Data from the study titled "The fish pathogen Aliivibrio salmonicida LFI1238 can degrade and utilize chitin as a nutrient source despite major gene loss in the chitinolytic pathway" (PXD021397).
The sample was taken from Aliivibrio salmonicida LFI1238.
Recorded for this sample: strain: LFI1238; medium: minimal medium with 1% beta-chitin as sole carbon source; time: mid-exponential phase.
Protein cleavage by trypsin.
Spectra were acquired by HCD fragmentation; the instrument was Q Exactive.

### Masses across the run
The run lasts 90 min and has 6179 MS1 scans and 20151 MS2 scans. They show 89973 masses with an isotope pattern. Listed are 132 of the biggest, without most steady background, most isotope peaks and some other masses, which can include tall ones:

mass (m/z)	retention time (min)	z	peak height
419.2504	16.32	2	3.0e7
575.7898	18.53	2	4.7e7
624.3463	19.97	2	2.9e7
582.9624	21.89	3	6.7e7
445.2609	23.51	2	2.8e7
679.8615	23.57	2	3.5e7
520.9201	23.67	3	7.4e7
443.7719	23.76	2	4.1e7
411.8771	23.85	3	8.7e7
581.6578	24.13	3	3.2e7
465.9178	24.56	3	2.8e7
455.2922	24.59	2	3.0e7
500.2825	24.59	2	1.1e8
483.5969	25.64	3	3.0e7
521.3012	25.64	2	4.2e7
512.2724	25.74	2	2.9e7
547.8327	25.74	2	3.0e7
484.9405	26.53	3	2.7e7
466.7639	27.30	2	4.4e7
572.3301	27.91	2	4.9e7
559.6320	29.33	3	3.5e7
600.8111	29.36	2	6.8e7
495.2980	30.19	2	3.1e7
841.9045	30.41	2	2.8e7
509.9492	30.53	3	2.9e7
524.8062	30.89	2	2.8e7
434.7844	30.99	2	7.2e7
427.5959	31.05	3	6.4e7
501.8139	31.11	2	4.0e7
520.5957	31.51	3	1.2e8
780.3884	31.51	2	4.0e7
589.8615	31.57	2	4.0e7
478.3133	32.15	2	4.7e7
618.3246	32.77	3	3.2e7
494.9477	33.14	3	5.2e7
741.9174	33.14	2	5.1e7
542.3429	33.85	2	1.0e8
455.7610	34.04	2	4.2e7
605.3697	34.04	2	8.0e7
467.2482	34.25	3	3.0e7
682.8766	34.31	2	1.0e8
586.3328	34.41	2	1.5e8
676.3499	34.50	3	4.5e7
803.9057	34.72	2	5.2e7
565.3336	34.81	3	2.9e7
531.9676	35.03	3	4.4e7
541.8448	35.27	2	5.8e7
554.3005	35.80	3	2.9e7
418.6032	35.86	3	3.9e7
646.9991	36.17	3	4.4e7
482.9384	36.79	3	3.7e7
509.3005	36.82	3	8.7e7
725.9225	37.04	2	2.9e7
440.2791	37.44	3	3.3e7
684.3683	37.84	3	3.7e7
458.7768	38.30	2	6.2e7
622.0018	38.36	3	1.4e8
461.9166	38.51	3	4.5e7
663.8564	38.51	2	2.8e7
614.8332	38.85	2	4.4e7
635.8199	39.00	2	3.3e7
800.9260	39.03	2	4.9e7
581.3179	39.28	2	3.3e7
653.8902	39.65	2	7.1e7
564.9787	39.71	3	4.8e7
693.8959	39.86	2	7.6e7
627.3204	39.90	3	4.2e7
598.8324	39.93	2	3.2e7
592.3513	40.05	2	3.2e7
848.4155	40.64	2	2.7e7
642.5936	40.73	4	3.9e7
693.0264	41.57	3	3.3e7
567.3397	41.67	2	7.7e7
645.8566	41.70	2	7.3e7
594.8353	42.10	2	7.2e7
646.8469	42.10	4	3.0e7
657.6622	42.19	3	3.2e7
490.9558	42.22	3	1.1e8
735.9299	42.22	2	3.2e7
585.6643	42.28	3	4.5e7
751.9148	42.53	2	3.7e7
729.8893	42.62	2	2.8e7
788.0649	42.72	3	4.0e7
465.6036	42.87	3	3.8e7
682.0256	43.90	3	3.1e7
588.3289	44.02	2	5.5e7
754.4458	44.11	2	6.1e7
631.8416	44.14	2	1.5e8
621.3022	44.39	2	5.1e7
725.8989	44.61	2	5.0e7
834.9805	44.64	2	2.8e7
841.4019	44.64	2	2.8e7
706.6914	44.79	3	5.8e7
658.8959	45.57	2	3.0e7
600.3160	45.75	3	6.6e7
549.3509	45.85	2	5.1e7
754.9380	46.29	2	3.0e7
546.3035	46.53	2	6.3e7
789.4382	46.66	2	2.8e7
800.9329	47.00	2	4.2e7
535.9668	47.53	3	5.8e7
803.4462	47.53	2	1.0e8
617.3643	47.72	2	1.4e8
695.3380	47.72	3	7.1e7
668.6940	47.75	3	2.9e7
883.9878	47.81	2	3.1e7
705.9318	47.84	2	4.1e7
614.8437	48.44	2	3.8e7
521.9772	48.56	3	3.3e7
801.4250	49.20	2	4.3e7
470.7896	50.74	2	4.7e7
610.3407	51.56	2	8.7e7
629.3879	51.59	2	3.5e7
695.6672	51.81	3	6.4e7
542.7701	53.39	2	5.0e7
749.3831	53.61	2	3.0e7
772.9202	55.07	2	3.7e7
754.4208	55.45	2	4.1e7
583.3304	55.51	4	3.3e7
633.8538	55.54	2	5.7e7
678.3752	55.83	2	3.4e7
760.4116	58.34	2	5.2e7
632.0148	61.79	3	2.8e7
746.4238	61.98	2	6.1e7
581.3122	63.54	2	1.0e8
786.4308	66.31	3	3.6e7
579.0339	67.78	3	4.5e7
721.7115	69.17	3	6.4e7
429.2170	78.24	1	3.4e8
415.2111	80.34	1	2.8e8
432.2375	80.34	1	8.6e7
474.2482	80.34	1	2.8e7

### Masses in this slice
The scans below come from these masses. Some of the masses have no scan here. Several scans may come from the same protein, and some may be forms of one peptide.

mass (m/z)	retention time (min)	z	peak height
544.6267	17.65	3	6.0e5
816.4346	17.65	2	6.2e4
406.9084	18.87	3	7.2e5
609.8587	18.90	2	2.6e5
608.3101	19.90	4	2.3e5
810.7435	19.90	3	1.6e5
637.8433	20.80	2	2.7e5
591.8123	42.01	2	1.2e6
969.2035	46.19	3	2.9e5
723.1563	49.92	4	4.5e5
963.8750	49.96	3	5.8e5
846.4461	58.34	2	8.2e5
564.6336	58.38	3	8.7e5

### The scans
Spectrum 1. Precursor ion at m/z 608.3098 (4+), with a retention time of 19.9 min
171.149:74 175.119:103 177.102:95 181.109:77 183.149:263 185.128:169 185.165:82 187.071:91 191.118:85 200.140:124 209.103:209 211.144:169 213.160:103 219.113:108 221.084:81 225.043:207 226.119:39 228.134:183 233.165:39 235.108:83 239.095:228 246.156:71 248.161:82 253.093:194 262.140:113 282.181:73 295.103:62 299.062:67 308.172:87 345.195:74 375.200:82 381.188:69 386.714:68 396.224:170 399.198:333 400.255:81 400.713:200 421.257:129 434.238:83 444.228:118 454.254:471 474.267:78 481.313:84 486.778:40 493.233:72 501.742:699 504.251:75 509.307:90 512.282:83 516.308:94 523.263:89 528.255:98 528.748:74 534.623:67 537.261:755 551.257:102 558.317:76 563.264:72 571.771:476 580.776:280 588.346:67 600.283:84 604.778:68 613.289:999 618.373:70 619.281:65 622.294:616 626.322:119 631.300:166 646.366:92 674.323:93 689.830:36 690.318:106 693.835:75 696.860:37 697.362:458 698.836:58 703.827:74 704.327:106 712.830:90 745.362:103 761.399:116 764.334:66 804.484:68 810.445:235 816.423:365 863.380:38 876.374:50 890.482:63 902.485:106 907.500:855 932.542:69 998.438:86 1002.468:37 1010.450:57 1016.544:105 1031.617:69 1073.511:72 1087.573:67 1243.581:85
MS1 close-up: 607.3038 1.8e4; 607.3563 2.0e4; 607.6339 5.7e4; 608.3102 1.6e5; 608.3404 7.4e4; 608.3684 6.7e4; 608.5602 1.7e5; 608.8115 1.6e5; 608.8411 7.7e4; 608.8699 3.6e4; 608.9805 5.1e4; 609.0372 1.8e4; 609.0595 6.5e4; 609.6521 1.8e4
Peptide matches:
1. HAVLHNQSDASTYVPLANIHDK	0.99
Protein: 2-oxoglutarate dehydrogenase E1 component (sucA, B6EHV4)
Ions assigned:
- y2, 262.14
- y3, 399.20
- y4, 512.28
- y5, 626.32
- y6, 697.36
- y7, 810.45
- y8, 907.50
- y8(2+), 454.25
- b2, 209.10
- b3, 308.17
- b4, 421.26
- b5, 558.32
- b7(2+), 400.71
- b8(2+), 444.23
- b9, 1002.47
- b9(2+), 501.74
- b10, 1073.51
- b10(2+), 537.26
- b11(2+), 580.78
- b12(2+), 631.30
- b13(2+), 712.83
- y3-H2O, 381.19
- b9-NH3(2+), 493.23
- b10-H2O(2+), 528.26
- b10-NH3(2+), 528.75
- b11-H2O(2+), 571.77
- b12-H2O, 1243.58
- b12-H2O(2+), 622.29
- b13-H2O(2+), 703.83
- a2, 181.11
- int(PL-CO), 183.15
- int(LA), 185.13
- int(VL-CO), 185.17
- int(DA), 187.07
- int(PL), 211.14
- int(VL), 213.16
- int(NI), 228.13
- int(HD), 253.09
- int(PLA), 282.18
- int(PLAN), 396.22
- int(PLANI), 509.31
- int(PLANIH), 646.37
- b13-H2O(2+) iso1, 704.33
Probably mixed in: KASIPEGVWTK, charge 2, m/z 608.34; its peaks: b2 200.14, y2 248.16, b4 400.26, y3 434.24, y7 816.42, y9 1016.54, y10 1087.57

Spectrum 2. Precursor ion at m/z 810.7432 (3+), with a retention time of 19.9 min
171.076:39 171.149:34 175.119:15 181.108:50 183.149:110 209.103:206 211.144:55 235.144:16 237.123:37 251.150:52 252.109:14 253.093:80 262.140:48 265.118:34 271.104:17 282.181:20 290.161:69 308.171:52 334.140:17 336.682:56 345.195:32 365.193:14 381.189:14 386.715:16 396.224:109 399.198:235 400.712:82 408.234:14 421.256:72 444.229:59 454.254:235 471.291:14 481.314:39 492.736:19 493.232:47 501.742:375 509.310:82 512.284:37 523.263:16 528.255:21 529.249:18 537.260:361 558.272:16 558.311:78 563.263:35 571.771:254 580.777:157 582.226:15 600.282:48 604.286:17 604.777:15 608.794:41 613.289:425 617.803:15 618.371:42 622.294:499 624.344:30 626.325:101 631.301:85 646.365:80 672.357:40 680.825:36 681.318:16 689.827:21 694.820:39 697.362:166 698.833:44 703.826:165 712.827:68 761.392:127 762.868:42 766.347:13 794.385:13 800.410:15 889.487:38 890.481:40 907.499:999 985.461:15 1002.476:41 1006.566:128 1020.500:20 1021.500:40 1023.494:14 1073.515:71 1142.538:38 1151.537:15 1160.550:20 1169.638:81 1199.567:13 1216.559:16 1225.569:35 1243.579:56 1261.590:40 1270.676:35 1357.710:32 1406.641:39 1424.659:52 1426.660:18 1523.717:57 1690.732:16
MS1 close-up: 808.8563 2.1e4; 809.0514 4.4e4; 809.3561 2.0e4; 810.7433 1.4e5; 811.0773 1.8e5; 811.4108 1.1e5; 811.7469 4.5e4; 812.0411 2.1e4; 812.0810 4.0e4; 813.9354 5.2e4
Same neutral mass as scan 1, in a different charge state and at about the same time. Recurring here: scan 1's b13(2+), y2, y3, y4, y5, y6, y8 and y8(2+).
Peptide matches:
1. HAVLHNQSDASTYVPLANIHDK	0.99
Protein: 2-oxoglutarate dehydrogenase E1 component (sucA, B6EHV4)
Ions assigned:
- y2, 262.14
- y3, 399.20
- y4, 512.28
- y5, 626.33
- y6, 697.36
- y8, 907.50
- y8(2+), 454.25
- y9, 1006.57
- y10, 1169.64
- y11, 1270.68
- y12, 1357.71
- b2, 209.10
- b3, 308.17
- b4, 421.26
- b5, 558.31
- b6, 672.36
- b6(2+), 336.68
- b7, 800.41
- b7(2+), 400.71
- b8(2+), 444.23
- b9, 1002.48
- b9(2+), 501.74
- b10, 1073.52
- b10(2+), 537.26
- b11, 1160.55
- b11(2+), 580.78
- b12, 1261.59
- b12(2+), 631.30
- b13, 1424.66
- b13(2+), 712.83
- b14, 1523.72
- y3-H2O, 381.19
- y8-H2O, 889.49
- y8-NH3, 890.48
- b3-H2O, 290.16
- b9-H2O(2+), 492.74
- b9-NH3(2+), 493.23
- b10-H2O(2+), 528.26
- b11-H2O(2+), 571.77
- b12-H2O, 1243.58
- b12-H2O(2+), 622.29
- b13-H2O, 1406.64
- b13-H2O(2+), 703.83
- a2, 181.11
- int(PL-CO), 183.15
- int(PL), 211.14
- int(TY-CO), 237.12
- int(LH), 251.15
- int(HN), 252.11
- int(HD), 253.09
- int(TY), 265.12
- int(PLA), 282.18
- int(LHN), 365.19
- int(PLAN), 396.22
- int(PLANI), 509.31
- int(PLANIH), 646.37

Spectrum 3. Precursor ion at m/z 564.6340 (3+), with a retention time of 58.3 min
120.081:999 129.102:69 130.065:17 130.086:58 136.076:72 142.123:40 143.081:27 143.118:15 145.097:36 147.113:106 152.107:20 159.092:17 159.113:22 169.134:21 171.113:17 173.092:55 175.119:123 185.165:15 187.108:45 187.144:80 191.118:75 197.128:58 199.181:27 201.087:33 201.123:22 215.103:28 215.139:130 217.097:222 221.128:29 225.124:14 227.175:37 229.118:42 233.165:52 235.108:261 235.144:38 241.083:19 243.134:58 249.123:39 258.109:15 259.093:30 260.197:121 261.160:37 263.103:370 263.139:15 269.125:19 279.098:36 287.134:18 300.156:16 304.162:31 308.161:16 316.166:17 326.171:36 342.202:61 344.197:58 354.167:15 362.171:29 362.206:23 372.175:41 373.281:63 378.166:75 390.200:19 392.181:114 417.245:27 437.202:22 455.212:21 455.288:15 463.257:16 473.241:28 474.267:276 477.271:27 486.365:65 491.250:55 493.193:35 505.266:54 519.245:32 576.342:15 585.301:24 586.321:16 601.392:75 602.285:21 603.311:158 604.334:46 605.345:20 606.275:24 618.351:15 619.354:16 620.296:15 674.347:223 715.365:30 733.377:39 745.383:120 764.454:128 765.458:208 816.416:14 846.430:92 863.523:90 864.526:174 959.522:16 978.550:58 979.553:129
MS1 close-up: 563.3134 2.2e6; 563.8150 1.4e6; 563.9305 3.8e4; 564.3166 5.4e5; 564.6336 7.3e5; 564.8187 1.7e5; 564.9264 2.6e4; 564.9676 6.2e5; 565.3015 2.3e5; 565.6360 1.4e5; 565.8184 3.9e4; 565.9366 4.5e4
Peptide matches:
1. LTFLEELTAAEGLER	0.98
Protein: 2-oxoglutarate dehydrogenase E1 component (sucA, B6EHV4)
Ions assigned:
- y1, 175.12
- y2, 304.16
- y3, 417.25
- y4, 474.27
- y5, 603.31
- y6, 674.35
- y7, 745.38
- y8, 846.43
- y9, 959.52
- b2, 215.14
- b3, 362.21
- b5, 604.33
- b6, 733.38
- y2-NH3, 287.13
- y5-H2O, 585.30
- b2-H2O, 197.13
- b3-H2O, 344.20
- b5-H2O, 586.32
- b6-H2O, 715.37
- a2, 187.14
- a5, 576.34
- int(AEG), 258.11
- int(EGL), 300.16
- int(LEE-H2O), 354.17
- int(LEE), 372.18
- int(FLE), 390.20
- int(TFLE), 491.25
- int(FLEE), 519.25
- imm. F, 120.08
Probably mixed in: FDVYDLLLK, charge 2, m/z 563.31; its peaks: y1 147.11, y2 260.20, b2 263.10, b3 362.17, y3 373.28, y4 486.37, y5 601.39, y6 764.45, y7 863.52, y8 978.55

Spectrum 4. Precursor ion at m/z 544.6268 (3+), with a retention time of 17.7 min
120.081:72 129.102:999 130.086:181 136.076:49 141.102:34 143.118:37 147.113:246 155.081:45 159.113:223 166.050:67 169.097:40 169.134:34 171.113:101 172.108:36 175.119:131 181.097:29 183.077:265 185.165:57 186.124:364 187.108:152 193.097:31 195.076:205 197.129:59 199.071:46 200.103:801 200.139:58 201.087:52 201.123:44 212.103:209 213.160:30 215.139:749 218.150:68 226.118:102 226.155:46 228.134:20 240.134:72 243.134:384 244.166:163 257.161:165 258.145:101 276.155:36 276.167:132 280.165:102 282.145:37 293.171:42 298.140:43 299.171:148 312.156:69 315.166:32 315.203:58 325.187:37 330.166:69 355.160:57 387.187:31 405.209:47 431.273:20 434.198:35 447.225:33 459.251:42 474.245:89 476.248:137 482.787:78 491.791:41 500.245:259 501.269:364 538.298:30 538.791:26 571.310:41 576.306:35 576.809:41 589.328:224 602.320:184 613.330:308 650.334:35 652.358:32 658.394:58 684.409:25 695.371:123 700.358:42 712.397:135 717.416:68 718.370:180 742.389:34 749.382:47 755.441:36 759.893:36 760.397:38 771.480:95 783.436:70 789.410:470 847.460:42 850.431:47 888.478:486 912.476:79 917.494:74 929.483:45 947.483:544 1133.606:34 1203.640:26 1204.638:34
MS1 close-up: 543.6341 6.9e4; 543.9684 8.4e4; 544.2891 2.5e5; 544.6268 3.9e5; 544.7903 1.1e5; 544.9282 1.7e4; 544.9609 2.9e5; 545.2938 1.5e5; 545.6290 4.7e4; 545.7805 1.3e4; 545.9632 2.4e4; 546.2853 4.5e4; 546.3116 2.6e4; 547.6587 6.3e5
Peptide matches:
1. LESVAGKPTFTPQEK	0.99
Protein: 2-oxoglutarate dehydrogenase E1 component (sucA, B6EHV4)
Ions assigned:
- y1, 147.11
- y2, 276.16
- y4, 501.27
- y5, 602.32
- y6, 749.38
- y7, 850.43
- y8, 947.48
- y8(2+), 474.25
- y9(2+), 538.30
- y11, 1203.64
- y13(2+), 695.37
- y14(2+), 759.89
- b2, 243.13
- b3, 330.17
- y1-H2O, 129.10
- y1-NH3, 130.09
- y2-H2O, 258.15
- y3-NH3, 387.19
- b3-H2O, 312.16
- a2, 215.14
- int(VAG), 228.13
- int(AGK), 257.16
- int(SVAG), 315.17
- int(PQE), 355.16
- int(PTFT), 447.23
- imm. F, 120.08
- y14(2+) iso1, 760.40
- y11 iso1, 1204.64
Probably mixed in: AQVAELAETR, charge 2, m/z 544.29; its peaks: y1 175.12, b2 200.10, y2 276.17, b3 299.17, y3 405.21, y4 476.25, y5 589.33, y6 718.37, y7 789.41, y8 888.48

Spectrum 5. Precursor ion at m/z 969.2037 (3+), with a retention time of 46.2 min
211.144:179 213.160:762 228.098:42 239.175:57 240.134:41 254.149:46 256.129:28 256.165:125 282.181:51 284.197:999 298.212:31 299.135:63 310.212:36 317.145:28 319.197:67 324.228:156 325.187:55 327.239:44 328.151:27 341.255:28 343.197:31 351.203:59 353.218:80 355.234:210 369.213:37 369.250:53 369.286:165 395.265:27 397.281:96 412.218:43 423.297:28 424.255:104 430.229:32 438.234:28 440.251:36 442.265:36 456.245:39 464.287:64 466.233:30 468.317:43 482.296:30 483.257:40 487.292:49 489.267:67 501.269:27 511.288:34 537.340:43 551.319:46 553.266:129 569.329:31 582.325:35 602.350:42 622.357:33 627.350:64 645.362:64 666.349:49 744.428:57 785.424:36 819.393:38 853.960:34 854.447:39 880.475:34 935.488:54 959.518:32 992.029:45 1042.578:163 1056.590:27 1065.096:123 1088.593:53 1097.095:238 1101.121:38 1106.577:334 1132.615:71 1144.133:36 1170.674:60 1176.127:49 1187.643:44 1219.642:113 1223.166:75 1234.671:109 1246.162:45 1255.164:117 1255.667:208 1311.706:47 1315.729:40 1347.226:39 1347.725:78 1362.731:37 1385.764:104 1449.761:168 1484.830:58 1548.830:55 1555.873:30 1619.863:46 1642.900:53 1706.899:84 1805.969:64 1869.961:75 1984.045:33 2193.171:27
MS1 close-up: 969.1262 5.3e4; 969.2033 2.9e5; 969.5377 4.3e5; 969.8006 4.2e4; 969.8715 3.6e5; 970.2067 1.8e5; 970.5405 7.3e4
Peptide matches:
1. IVAIASSAPIIYSAVSQKPETIISM[Oxidation]TAK	0.99
Protein: Iron ion ABC transporter, periplasmic component (VSAL_p320_27, B6ET68)
Ions assigned:
- y3, 319.20
- y4, 466.23
- y5, 553.27
- y6, 666.35
- y8, 880.48
- y10, 1106.58
- y11, 1234.67
- y12, 1362.73
- y13, 1449.76
- y14, 1548.83
- y15, 1619.86
- y16, 1706.90
- y16(2+), 853.96
- y17, 1869.96
- y17(2+), 935.49
- y18(2+), 992.03
- y20, 2193.17
- y20(2+), 1097.10
- y21(2+), 1132.62
- y22(2+), 1176.13
- y23(2+), 1219.64
- y24(2+), 1255.16
- y25(2+), 1311.71
- y26(2+), 1347.23
- b2, 213.16
- b3, 284.20
- b4, 397.28
- b5, 468.32
- y5-CH4SO, 489.27
- y6-CH4SO, 602.35
- y10-CH4SO, 1042.58
- y11-CH4SO, 1170.67
- y13-CH4SO, 1385.76
- y14-CH4SO, 1484.83
- y15-CH4SO, 1555.87
- y16-CH4SO, 1642.90
- y17-CH4SO, 1805.97
- y20-CH4SO(2+), 1065.10
- y22-CH4SO(2+), 1144.13
- y23-CH4SO(2+), 1187.64
- y24-CH4SO(2+), 1223.17
- y24-H2O(2+), 1246.16
- b6-H2O, 537.34
- a4, 369.29
- int(PI), 211.14
- int(SAP), 256.13
- int(AIA), 256.17
- int(API), 282.18
- int(ASSA), 317.15
- int(PII), 324.23
- int(PET), 328.15
- int(AIAS), 343.20
- int(VAIA), 355.23
- int(SAPI), 369.21
- int(APII), 395.27
- int(KPET), 456.25
- int(QKPE), 483.26
- int(PIIY), 487.29
- int(PIIYSA), 645.36
- y24(2+) iso1, 1255.67
- y26(2+) iso1, 1347.73

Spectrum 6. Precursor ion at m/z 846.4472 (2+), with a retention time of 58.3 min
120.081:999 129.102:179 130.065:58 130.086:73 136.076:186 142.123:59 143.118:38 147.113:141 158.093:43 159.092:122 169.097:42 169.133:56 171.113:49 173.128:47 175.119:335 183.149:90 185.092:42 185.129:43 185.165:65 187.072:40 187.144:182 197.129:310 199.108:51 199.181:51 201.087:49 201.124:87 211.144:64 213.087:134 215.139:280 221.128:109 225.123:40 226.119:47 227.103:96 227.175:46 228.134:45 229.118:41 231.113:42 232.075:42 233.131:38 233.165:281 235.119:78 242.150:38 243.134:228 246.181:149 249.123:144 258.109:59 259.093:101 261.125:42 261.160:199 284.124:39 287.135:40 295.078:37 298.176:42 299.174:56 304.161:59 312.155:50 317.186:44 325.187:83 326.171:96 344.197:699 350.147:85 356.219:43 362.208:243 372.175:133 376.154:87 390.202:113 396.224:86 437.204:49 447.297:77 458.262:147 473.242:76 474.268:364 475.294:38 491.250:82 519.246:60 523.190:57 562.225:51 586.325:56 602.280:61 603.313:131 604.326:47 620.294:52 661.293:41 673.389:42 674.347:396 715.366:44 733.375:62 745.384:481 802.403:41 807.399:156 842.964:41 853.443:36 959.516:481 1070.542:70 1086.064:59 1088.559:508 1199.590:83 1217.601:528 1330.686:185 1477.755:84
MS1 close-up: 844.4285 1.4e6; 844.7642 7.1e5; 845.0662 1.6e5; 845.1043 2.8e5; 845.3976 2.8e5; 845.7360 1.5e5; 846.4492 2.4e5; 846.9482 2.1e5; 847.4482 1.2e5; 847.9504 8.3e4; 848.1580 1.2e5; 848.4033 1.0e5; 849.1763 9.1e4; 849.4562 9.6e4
Same neutral mass as scan 3, in a different charge state and at about the same time. Shared peaks include that scan's b6, y1, y2, y4, y5, y6, y7 and y9.
Peptide matches:
1. LTFLEELTAAEGLER	0.99
Protein: 2-oxoglutarate dehydrogenase E1 component (sucA, B6EHV4)
Ions assigned:
- y1, 175.12
- y2, 304.16
- y4, 474.27
- y5, 603.31
- y6, 674.35
- y7, 745.38
- y9, 959.52
- y10, 1088.56
- y11, 1217.60
- y12, 1330.69
- y13, 1477.76
- b2, 215.14
- b3, 362.21
- b4, 475.29
- b6, 733.38
- y1-NH3, 158.09
- y2-NH3, 287.14
- y10-H2O, 1070.54
- y11-H2O, 1199.59
- b2-H2O, 197.13
- b3-H2O, 344.20
- b5-H2O, 586.33
- b6-H2O, 715.37
- a2, 187.14
- a4, 447.30
- int(GL-CO), 143.12
- int(GL), 171.11
- int(EG), 187.07
- int(AE), 201.09
- int(TF-CO), 221.13
- int(LE-H2O), 225.12
- int(TF-H2O), 231.11
- int(FL-CO), 233.17
- int(LE), 243.13
- int(TF), 249.12
- int(AEG), 258.11
- int(EE), 259.09
- int(FL), 261.16
- int(LEE), 372.18
- int(FLE), 390.20
- int(TFLE), 491.25
- int(FLEE), 519.25
- imm. F, 120.08

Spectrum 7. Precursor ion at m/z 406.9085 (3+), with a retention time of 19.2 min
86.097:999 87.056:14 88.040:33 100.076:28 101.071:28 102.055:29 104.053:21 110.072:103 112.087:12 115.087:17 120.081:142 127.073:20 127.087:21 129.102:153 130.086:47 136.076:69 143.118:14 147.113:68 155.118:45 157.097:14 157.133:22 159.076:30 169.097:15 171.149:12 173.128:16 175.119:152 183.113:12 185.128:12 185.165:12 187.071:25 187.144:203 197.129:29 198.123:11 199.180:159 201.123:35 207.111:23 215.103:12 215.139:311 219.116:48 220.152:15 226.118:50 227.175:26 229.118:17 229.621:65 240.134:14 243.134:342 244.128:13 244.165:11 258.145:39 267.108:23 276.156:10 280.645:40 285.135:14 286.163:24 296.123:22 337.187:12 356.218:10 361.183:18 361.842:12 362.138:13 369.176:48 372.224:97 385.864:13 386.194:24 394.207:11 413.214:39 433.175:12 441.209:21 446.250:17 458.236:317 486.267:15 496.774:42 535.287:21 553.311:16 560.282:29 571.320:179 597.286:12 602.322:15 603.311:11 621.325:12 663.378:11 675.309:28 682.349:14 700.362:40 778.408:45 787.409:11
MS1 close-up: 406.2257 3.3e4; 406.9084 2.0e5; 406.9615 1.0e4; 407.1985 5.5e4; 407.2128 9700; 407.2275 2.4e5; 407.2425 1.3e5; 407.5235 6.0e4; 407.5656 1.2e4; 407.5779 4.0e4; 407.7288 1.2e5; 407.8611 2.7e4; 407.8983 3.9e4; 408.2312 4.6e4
Peptide matches:
1. LITLDKYPQK	0.99
Protein: Iron ion ABC transporter, periplasmic component (VSAL_p320_27, B6ET68)
Ions assigned:
- y1, 147.11
- y3, 372.22
- y4, 535.29
- y5, 663.38
- y6, 778.41
- y7(2+), 446.25
- y8(2+), 496.77
- y9(2+), 553.31
- b2, 227.18
- y1-H2O, 129.10
- y1-NH3, 130.09
- y2-NH3, 258.15
- a2, 199.18
- imm. L/I, 86.10
- imm. D, 88.04
- imm. Q, 101.07
- imm. Y, 136.08
Probably mixed in: M[Oxidation]VDALNFHEK, charge 3, m/z 407.20; its peaks: y2 276.16, b3 362.14, y3 413.21, b4 433.18, y4 560.28, y6 787.41

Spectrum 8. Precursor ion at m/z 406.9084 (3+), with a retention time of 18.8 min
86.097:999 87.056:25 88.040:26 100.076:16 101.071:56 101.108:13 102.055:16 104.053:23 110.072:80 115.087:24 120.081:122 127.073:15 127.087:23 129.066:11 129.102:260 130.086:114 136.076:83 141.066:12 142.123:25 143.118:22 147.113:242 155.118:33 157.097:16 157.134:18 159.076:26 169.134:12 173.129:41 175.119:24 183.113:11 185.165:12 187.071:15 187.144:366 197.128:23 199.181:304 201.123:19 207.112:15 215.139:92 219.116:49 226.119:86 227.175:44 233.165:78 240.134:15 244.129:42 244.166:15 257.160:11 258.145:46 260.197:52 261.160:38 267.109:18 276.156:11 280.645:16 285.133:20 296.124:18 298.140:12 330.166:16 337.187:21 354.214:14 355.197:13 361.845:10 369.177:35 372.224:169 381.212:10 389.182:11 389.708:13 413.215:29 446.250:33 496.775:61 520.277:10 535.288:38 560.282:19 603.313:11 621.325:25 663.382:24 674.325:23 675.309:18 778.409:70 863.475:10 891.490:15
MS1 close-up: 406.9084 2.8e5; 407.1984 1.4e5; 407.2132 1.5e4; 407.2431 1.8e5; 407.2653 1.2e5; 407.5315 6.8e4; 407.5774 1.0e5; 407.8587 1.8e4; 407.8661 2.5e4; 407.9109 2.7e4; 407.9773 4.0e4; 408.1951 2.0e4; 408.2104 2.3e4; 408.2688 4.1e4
The same precursor as scan 7 and at about the same time. Shared peaks include that scan's b2, y1, y3, y4, y5, y6, y7(2+) and y8(2+).
Peptide matches:
1. LITLDKYPQK	0.99
Protein: Iron ion ABC transporter, periplasmic component (VSAL_p320_27, B6ET68)
Ions assigned:
- y1, 147.11
- y3, 372.22
- y4, 535.29
- y5, 663.38
- y6, 778.41
- y6(2+), 389.71
- y7, 891.49
- y7(2+), 446.25
- y8(2+), 496.78
- b2, 227.18
- y1-H2O, 129.10
- y1-NH3, 130.09
- y2-H2O, 257.16
- y2-NH3, 258.15
- y3-H2O, 354.21
- y3-NH3, 355.20
- a2, 199.18
- int(IT-CO), 187.14
- int(IT-H2O), 197.13
- int(IT), 215.14
- int(PQ), 226.12
- int(DK), 244.13
- int(TLD), 330.17
- int(YPQ), 389.18
- int(LDKY), 520.28
- imm. L/I, 86.10
- imm. D, 88.04
- imm. Q, 101.07
- imm. K, 101.11
- imm. Y, 136.08

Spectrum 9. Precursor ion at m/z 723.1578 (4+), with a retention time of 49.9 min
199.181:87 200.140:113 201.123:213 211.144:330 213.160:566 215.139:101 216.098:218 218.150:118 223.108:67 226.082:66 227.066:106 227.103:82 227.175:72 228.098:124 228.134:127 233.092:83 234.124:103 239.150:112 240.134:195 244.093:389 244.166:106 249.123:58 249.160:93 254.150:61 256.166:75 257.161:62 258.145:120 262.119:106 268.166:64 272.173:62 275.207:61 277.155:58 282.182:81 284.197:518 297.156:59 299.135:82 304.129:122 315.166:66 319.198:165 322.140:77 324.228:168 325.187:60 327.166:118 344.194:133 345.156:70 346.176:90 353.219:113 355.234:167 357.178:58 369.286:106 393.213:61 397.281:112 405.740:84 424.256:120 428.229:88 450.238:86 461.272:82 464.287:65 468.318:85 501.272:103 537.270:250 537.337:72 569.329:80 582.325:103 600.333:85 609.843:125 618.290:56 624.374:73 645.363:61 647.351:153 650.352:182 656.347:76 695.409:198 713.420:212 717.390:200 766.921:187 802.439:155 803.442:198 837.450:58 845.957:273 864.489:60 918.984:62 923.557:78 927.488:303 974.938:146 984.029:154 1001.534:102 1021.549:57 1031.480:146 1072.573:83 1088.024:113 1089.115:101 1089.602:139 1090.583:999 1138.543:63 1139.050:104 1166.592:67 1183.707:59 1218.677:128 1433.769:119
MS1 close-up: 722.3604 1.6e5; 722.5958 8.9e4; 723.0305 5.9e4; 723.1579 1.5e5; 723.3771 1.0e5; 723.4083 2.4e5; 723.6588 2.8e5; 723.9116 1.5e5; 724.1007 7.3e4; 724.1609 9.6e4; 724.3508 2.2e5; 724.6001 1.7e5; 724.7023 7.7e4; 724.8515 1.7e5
Compared with scan 5, the neutral mass is about 15.99 Da lighter. Shared peaks include that scan's b2, b3, b4, b5 and y3. Shifted by that mass: that scan's y4 to 450.24, y5 to 537.27, y6 to 650.35, y8 to 864.49, y10 to 1090.58.
Peptide matches:
1. IVAIASSAPIIYSAVSQKPETIISMTAK	0.99
Protein: Iron ion ABC transporter, periplasmic component (VSAL_p320_27, B6ET68)
Ions assigned:
- y2, 218.15
- y3, 319.20
- y4, 450.24
- y5, 537.27
- y6, 650.35
- y8, 864.49
- y10, 1090.58
- y11, 1218.68
- y11(2+), 609.84
- y13, 1433.77
- y13(2+), 717.39
- y14(2+), 766.92
- y15(2+), 802.44
- y16(2+), 845.96
- y17(2+), 927.49
- y18(2+), 984.03
- b2, 213.16
- b3, 284.20
- b4, 397.28
- b5, 468.32
- b8, 713.42
- b10, 923.56
- y2-H2O, 200.14
- y2-NH3, 201.12
- y10-H2O, 1072.57
- y16-NH3(2+), 837.45
- b6-H2O, 537.34
- b7-H2O, 624.37
- b8-H2O, 695.41
- a4, 369.29
- int(II-CO), 199.18
- int(PI), 211.14
- int(TI), 215.14
- int(SQ), 216.10
- int(PE), 227.10
- int(II), 227.18
- int(SAV-H2O), 240.13
- int(IY-CO), 249.16
- int(AIA), 256.17
- int(QK), 257.16
- int(SAV), 258.15
- int(IY), 277.16
- int(API), 282.18
- int(VSQ-H2O), 297.16
- int(YSA-H2O), 304.13
- int(VSQ), 315.17
- int(YSA), 322.14
- int(PII), 324.23
- int(SQK), 344.19
- int(VAIA), 355.23
- int(PIIYSA), 645.36

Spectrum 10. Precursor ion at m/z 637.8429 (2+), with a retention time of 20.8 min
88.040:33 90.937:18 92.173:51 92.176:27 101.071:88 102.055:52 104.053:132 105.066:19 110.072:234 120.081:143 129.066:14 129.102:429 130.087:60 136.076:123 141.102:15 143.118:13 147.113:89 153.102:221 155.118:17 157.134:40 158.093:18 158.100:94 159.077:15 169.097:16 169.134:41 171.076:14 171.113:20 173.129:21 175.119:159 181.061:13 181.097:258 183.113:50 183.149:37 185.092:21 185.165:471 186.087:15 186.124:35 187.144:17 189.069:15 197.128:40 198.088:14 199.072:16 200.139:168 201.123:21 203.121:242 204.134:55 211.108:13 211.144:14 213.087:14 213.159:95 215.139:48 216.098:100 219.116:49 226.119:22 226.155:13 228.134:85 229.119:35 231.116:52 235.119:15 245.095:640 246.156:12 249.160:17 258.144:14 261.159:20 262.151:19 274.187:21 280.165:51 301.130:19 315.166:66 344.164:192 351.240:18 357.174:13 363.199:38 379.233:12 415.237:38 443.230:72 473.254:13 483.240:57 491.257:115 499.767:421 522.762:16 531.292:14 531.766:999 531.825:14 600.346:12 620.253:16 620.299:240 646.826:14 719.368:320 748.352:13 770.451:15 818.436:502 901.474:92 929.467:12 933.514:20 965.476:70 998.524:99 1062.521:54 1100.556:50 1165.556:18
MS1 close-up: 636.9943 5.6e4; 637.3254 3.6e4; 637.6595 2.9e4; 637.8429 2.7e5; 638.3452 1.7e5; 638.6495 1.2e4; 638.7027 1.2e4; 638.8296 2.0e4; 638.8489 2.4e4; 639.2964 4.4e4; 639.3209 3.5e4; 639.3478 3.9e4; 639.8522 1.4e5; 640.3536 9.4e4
Peptide matches: not identified

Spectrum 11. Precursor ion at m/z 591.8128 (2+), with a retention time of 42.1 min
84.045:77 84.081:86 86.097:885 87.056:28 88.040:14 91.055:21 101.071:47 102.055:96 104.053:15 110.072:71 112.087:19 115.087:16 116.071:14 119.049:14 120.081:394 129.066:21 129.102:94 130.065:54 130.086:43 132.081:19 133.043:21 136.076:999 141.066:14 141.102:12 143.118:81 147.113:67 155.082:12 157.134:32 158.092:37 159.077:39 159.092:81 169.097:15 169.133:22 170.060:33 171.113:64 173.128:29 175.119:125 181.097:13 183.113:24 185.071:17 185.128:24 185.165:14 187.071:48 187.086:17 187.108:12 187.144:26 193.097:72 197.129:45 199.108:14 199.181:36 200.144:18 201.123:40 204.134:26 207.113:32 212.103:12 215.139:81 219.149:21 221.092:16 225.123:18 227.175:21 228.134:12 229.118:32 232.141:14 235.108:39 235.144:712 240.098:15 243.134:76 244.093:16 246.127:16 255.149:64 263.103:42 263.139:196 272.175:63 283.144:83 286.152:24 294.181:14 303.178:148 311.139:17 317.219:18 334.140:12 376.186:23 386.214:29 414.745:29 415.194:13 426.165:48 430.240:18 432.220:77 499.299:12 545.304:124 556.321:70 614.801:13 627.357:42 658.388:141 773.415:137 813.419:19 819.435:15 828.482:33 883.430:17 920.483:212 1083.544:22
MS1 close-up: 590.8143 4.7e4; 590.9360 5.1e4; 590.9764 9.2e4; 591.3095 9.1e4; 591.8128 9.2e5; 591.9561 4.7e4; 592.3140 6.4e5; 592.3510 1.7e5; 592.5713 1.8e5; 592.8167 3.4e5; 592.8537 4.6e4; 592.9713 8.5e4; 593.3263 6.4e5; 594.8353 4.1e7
Peptide matches:
1. VYFDLLEQR	0.99
Protein: 2-oxoglutarate dehydrogenase E1 component (sucA, B6EHV4)
Ions assigned:
- y1, 175.12
- y2, 303.18
- y3, 432.22
- y4, 545.30
- y5, 658.39
- y6, 773.42
- y7, 920.48
- y8, 1083.54
- b2, 263.14
- y1-NH3, 158.09
- y2-NH3, 286.15
- y3-NH3, 415.19
- a2, 235.14
- int(LL-CO), 199.18
- int(DL-CO), 201.12
- int(LE-CO), 215.14
- int(LE-H2O), 225.12
- int(LL), 227.18
- int(DL), 229.12
- int(FD-CO), 235.11
- int(LE), 243.13
- int(FD), 263.10
- int(YF-CO), 283.14
- int(YF), 311.14
- int(FDL), 376.19
- int(YFD), 426.17
- imm. E-H2O, 84.05
- imm. L/I, 86.10
- imm. D, 88.04
- imm. Q, 101.07
- imm. E, 102.06
- imm. R-NH3, 112.09
- imm. F, 120.08
- imm. Y, 136.08

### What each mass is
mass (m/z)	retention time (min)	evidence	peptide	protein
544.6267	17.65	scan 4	LESVAGKPTFTPQEK	sucA
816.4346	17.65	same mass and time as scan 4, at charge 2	LESVAGKPTFTPQEK	sucA
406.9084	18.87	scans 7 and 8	LITLDKYPQK	Iron ion ABC transporter, periplasmic component (B6ET68)
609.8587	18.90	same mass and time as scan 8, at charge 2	LITLDKYPQK	Iron ion ABC transporter, periplasmic component (B6ET68)
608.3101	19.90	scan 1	HAVLHNQSDASTYVPLANIHDK	sucA
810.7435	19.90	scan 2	HAVLHNQSDASTYVPLANIHDK	sucA
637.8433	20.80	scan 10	unknown	-
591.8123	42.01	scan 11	VYFDLLEQR	sucA
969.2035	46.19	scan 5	IVAIASSAPIIYSAVSQKPETIISM[Oxidation]TAK	Iron ion ABC transporter, periplasmic component (B6ET68)
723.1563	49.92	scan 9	IVAIASSAPIIYSAVSQKPETIISMTAK	Iron ion ABC transporter, periplasmic component (B6ET68)
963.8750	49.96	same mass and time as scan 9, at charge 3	IVAIASSAPIIYSAVSQKPETIISMTAK	Iron ion ABC transporter, periplasmic component (B6ET68)
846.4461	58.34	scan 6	LTFLEELTAAEGLER	sucA
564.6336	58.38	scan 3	LTFLEELTAAEGLER	sucA

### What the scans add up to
- Scans 1, 2, 3, 4, 6 and 11: 4 peptides of 2-oxoglutarate dehydrogenase E1 component (sucA, B6EHV4). These scans cover residues 189-218, 630-651 and 827-835 of its 938 residues.
- Scans 5, 7, 8 and 9: 2 peptides of Iron ion ABC transporter, periplasmic component (VSAL_p320_27, B6ET68). These scans cover residues 32-69 of its 354 residues.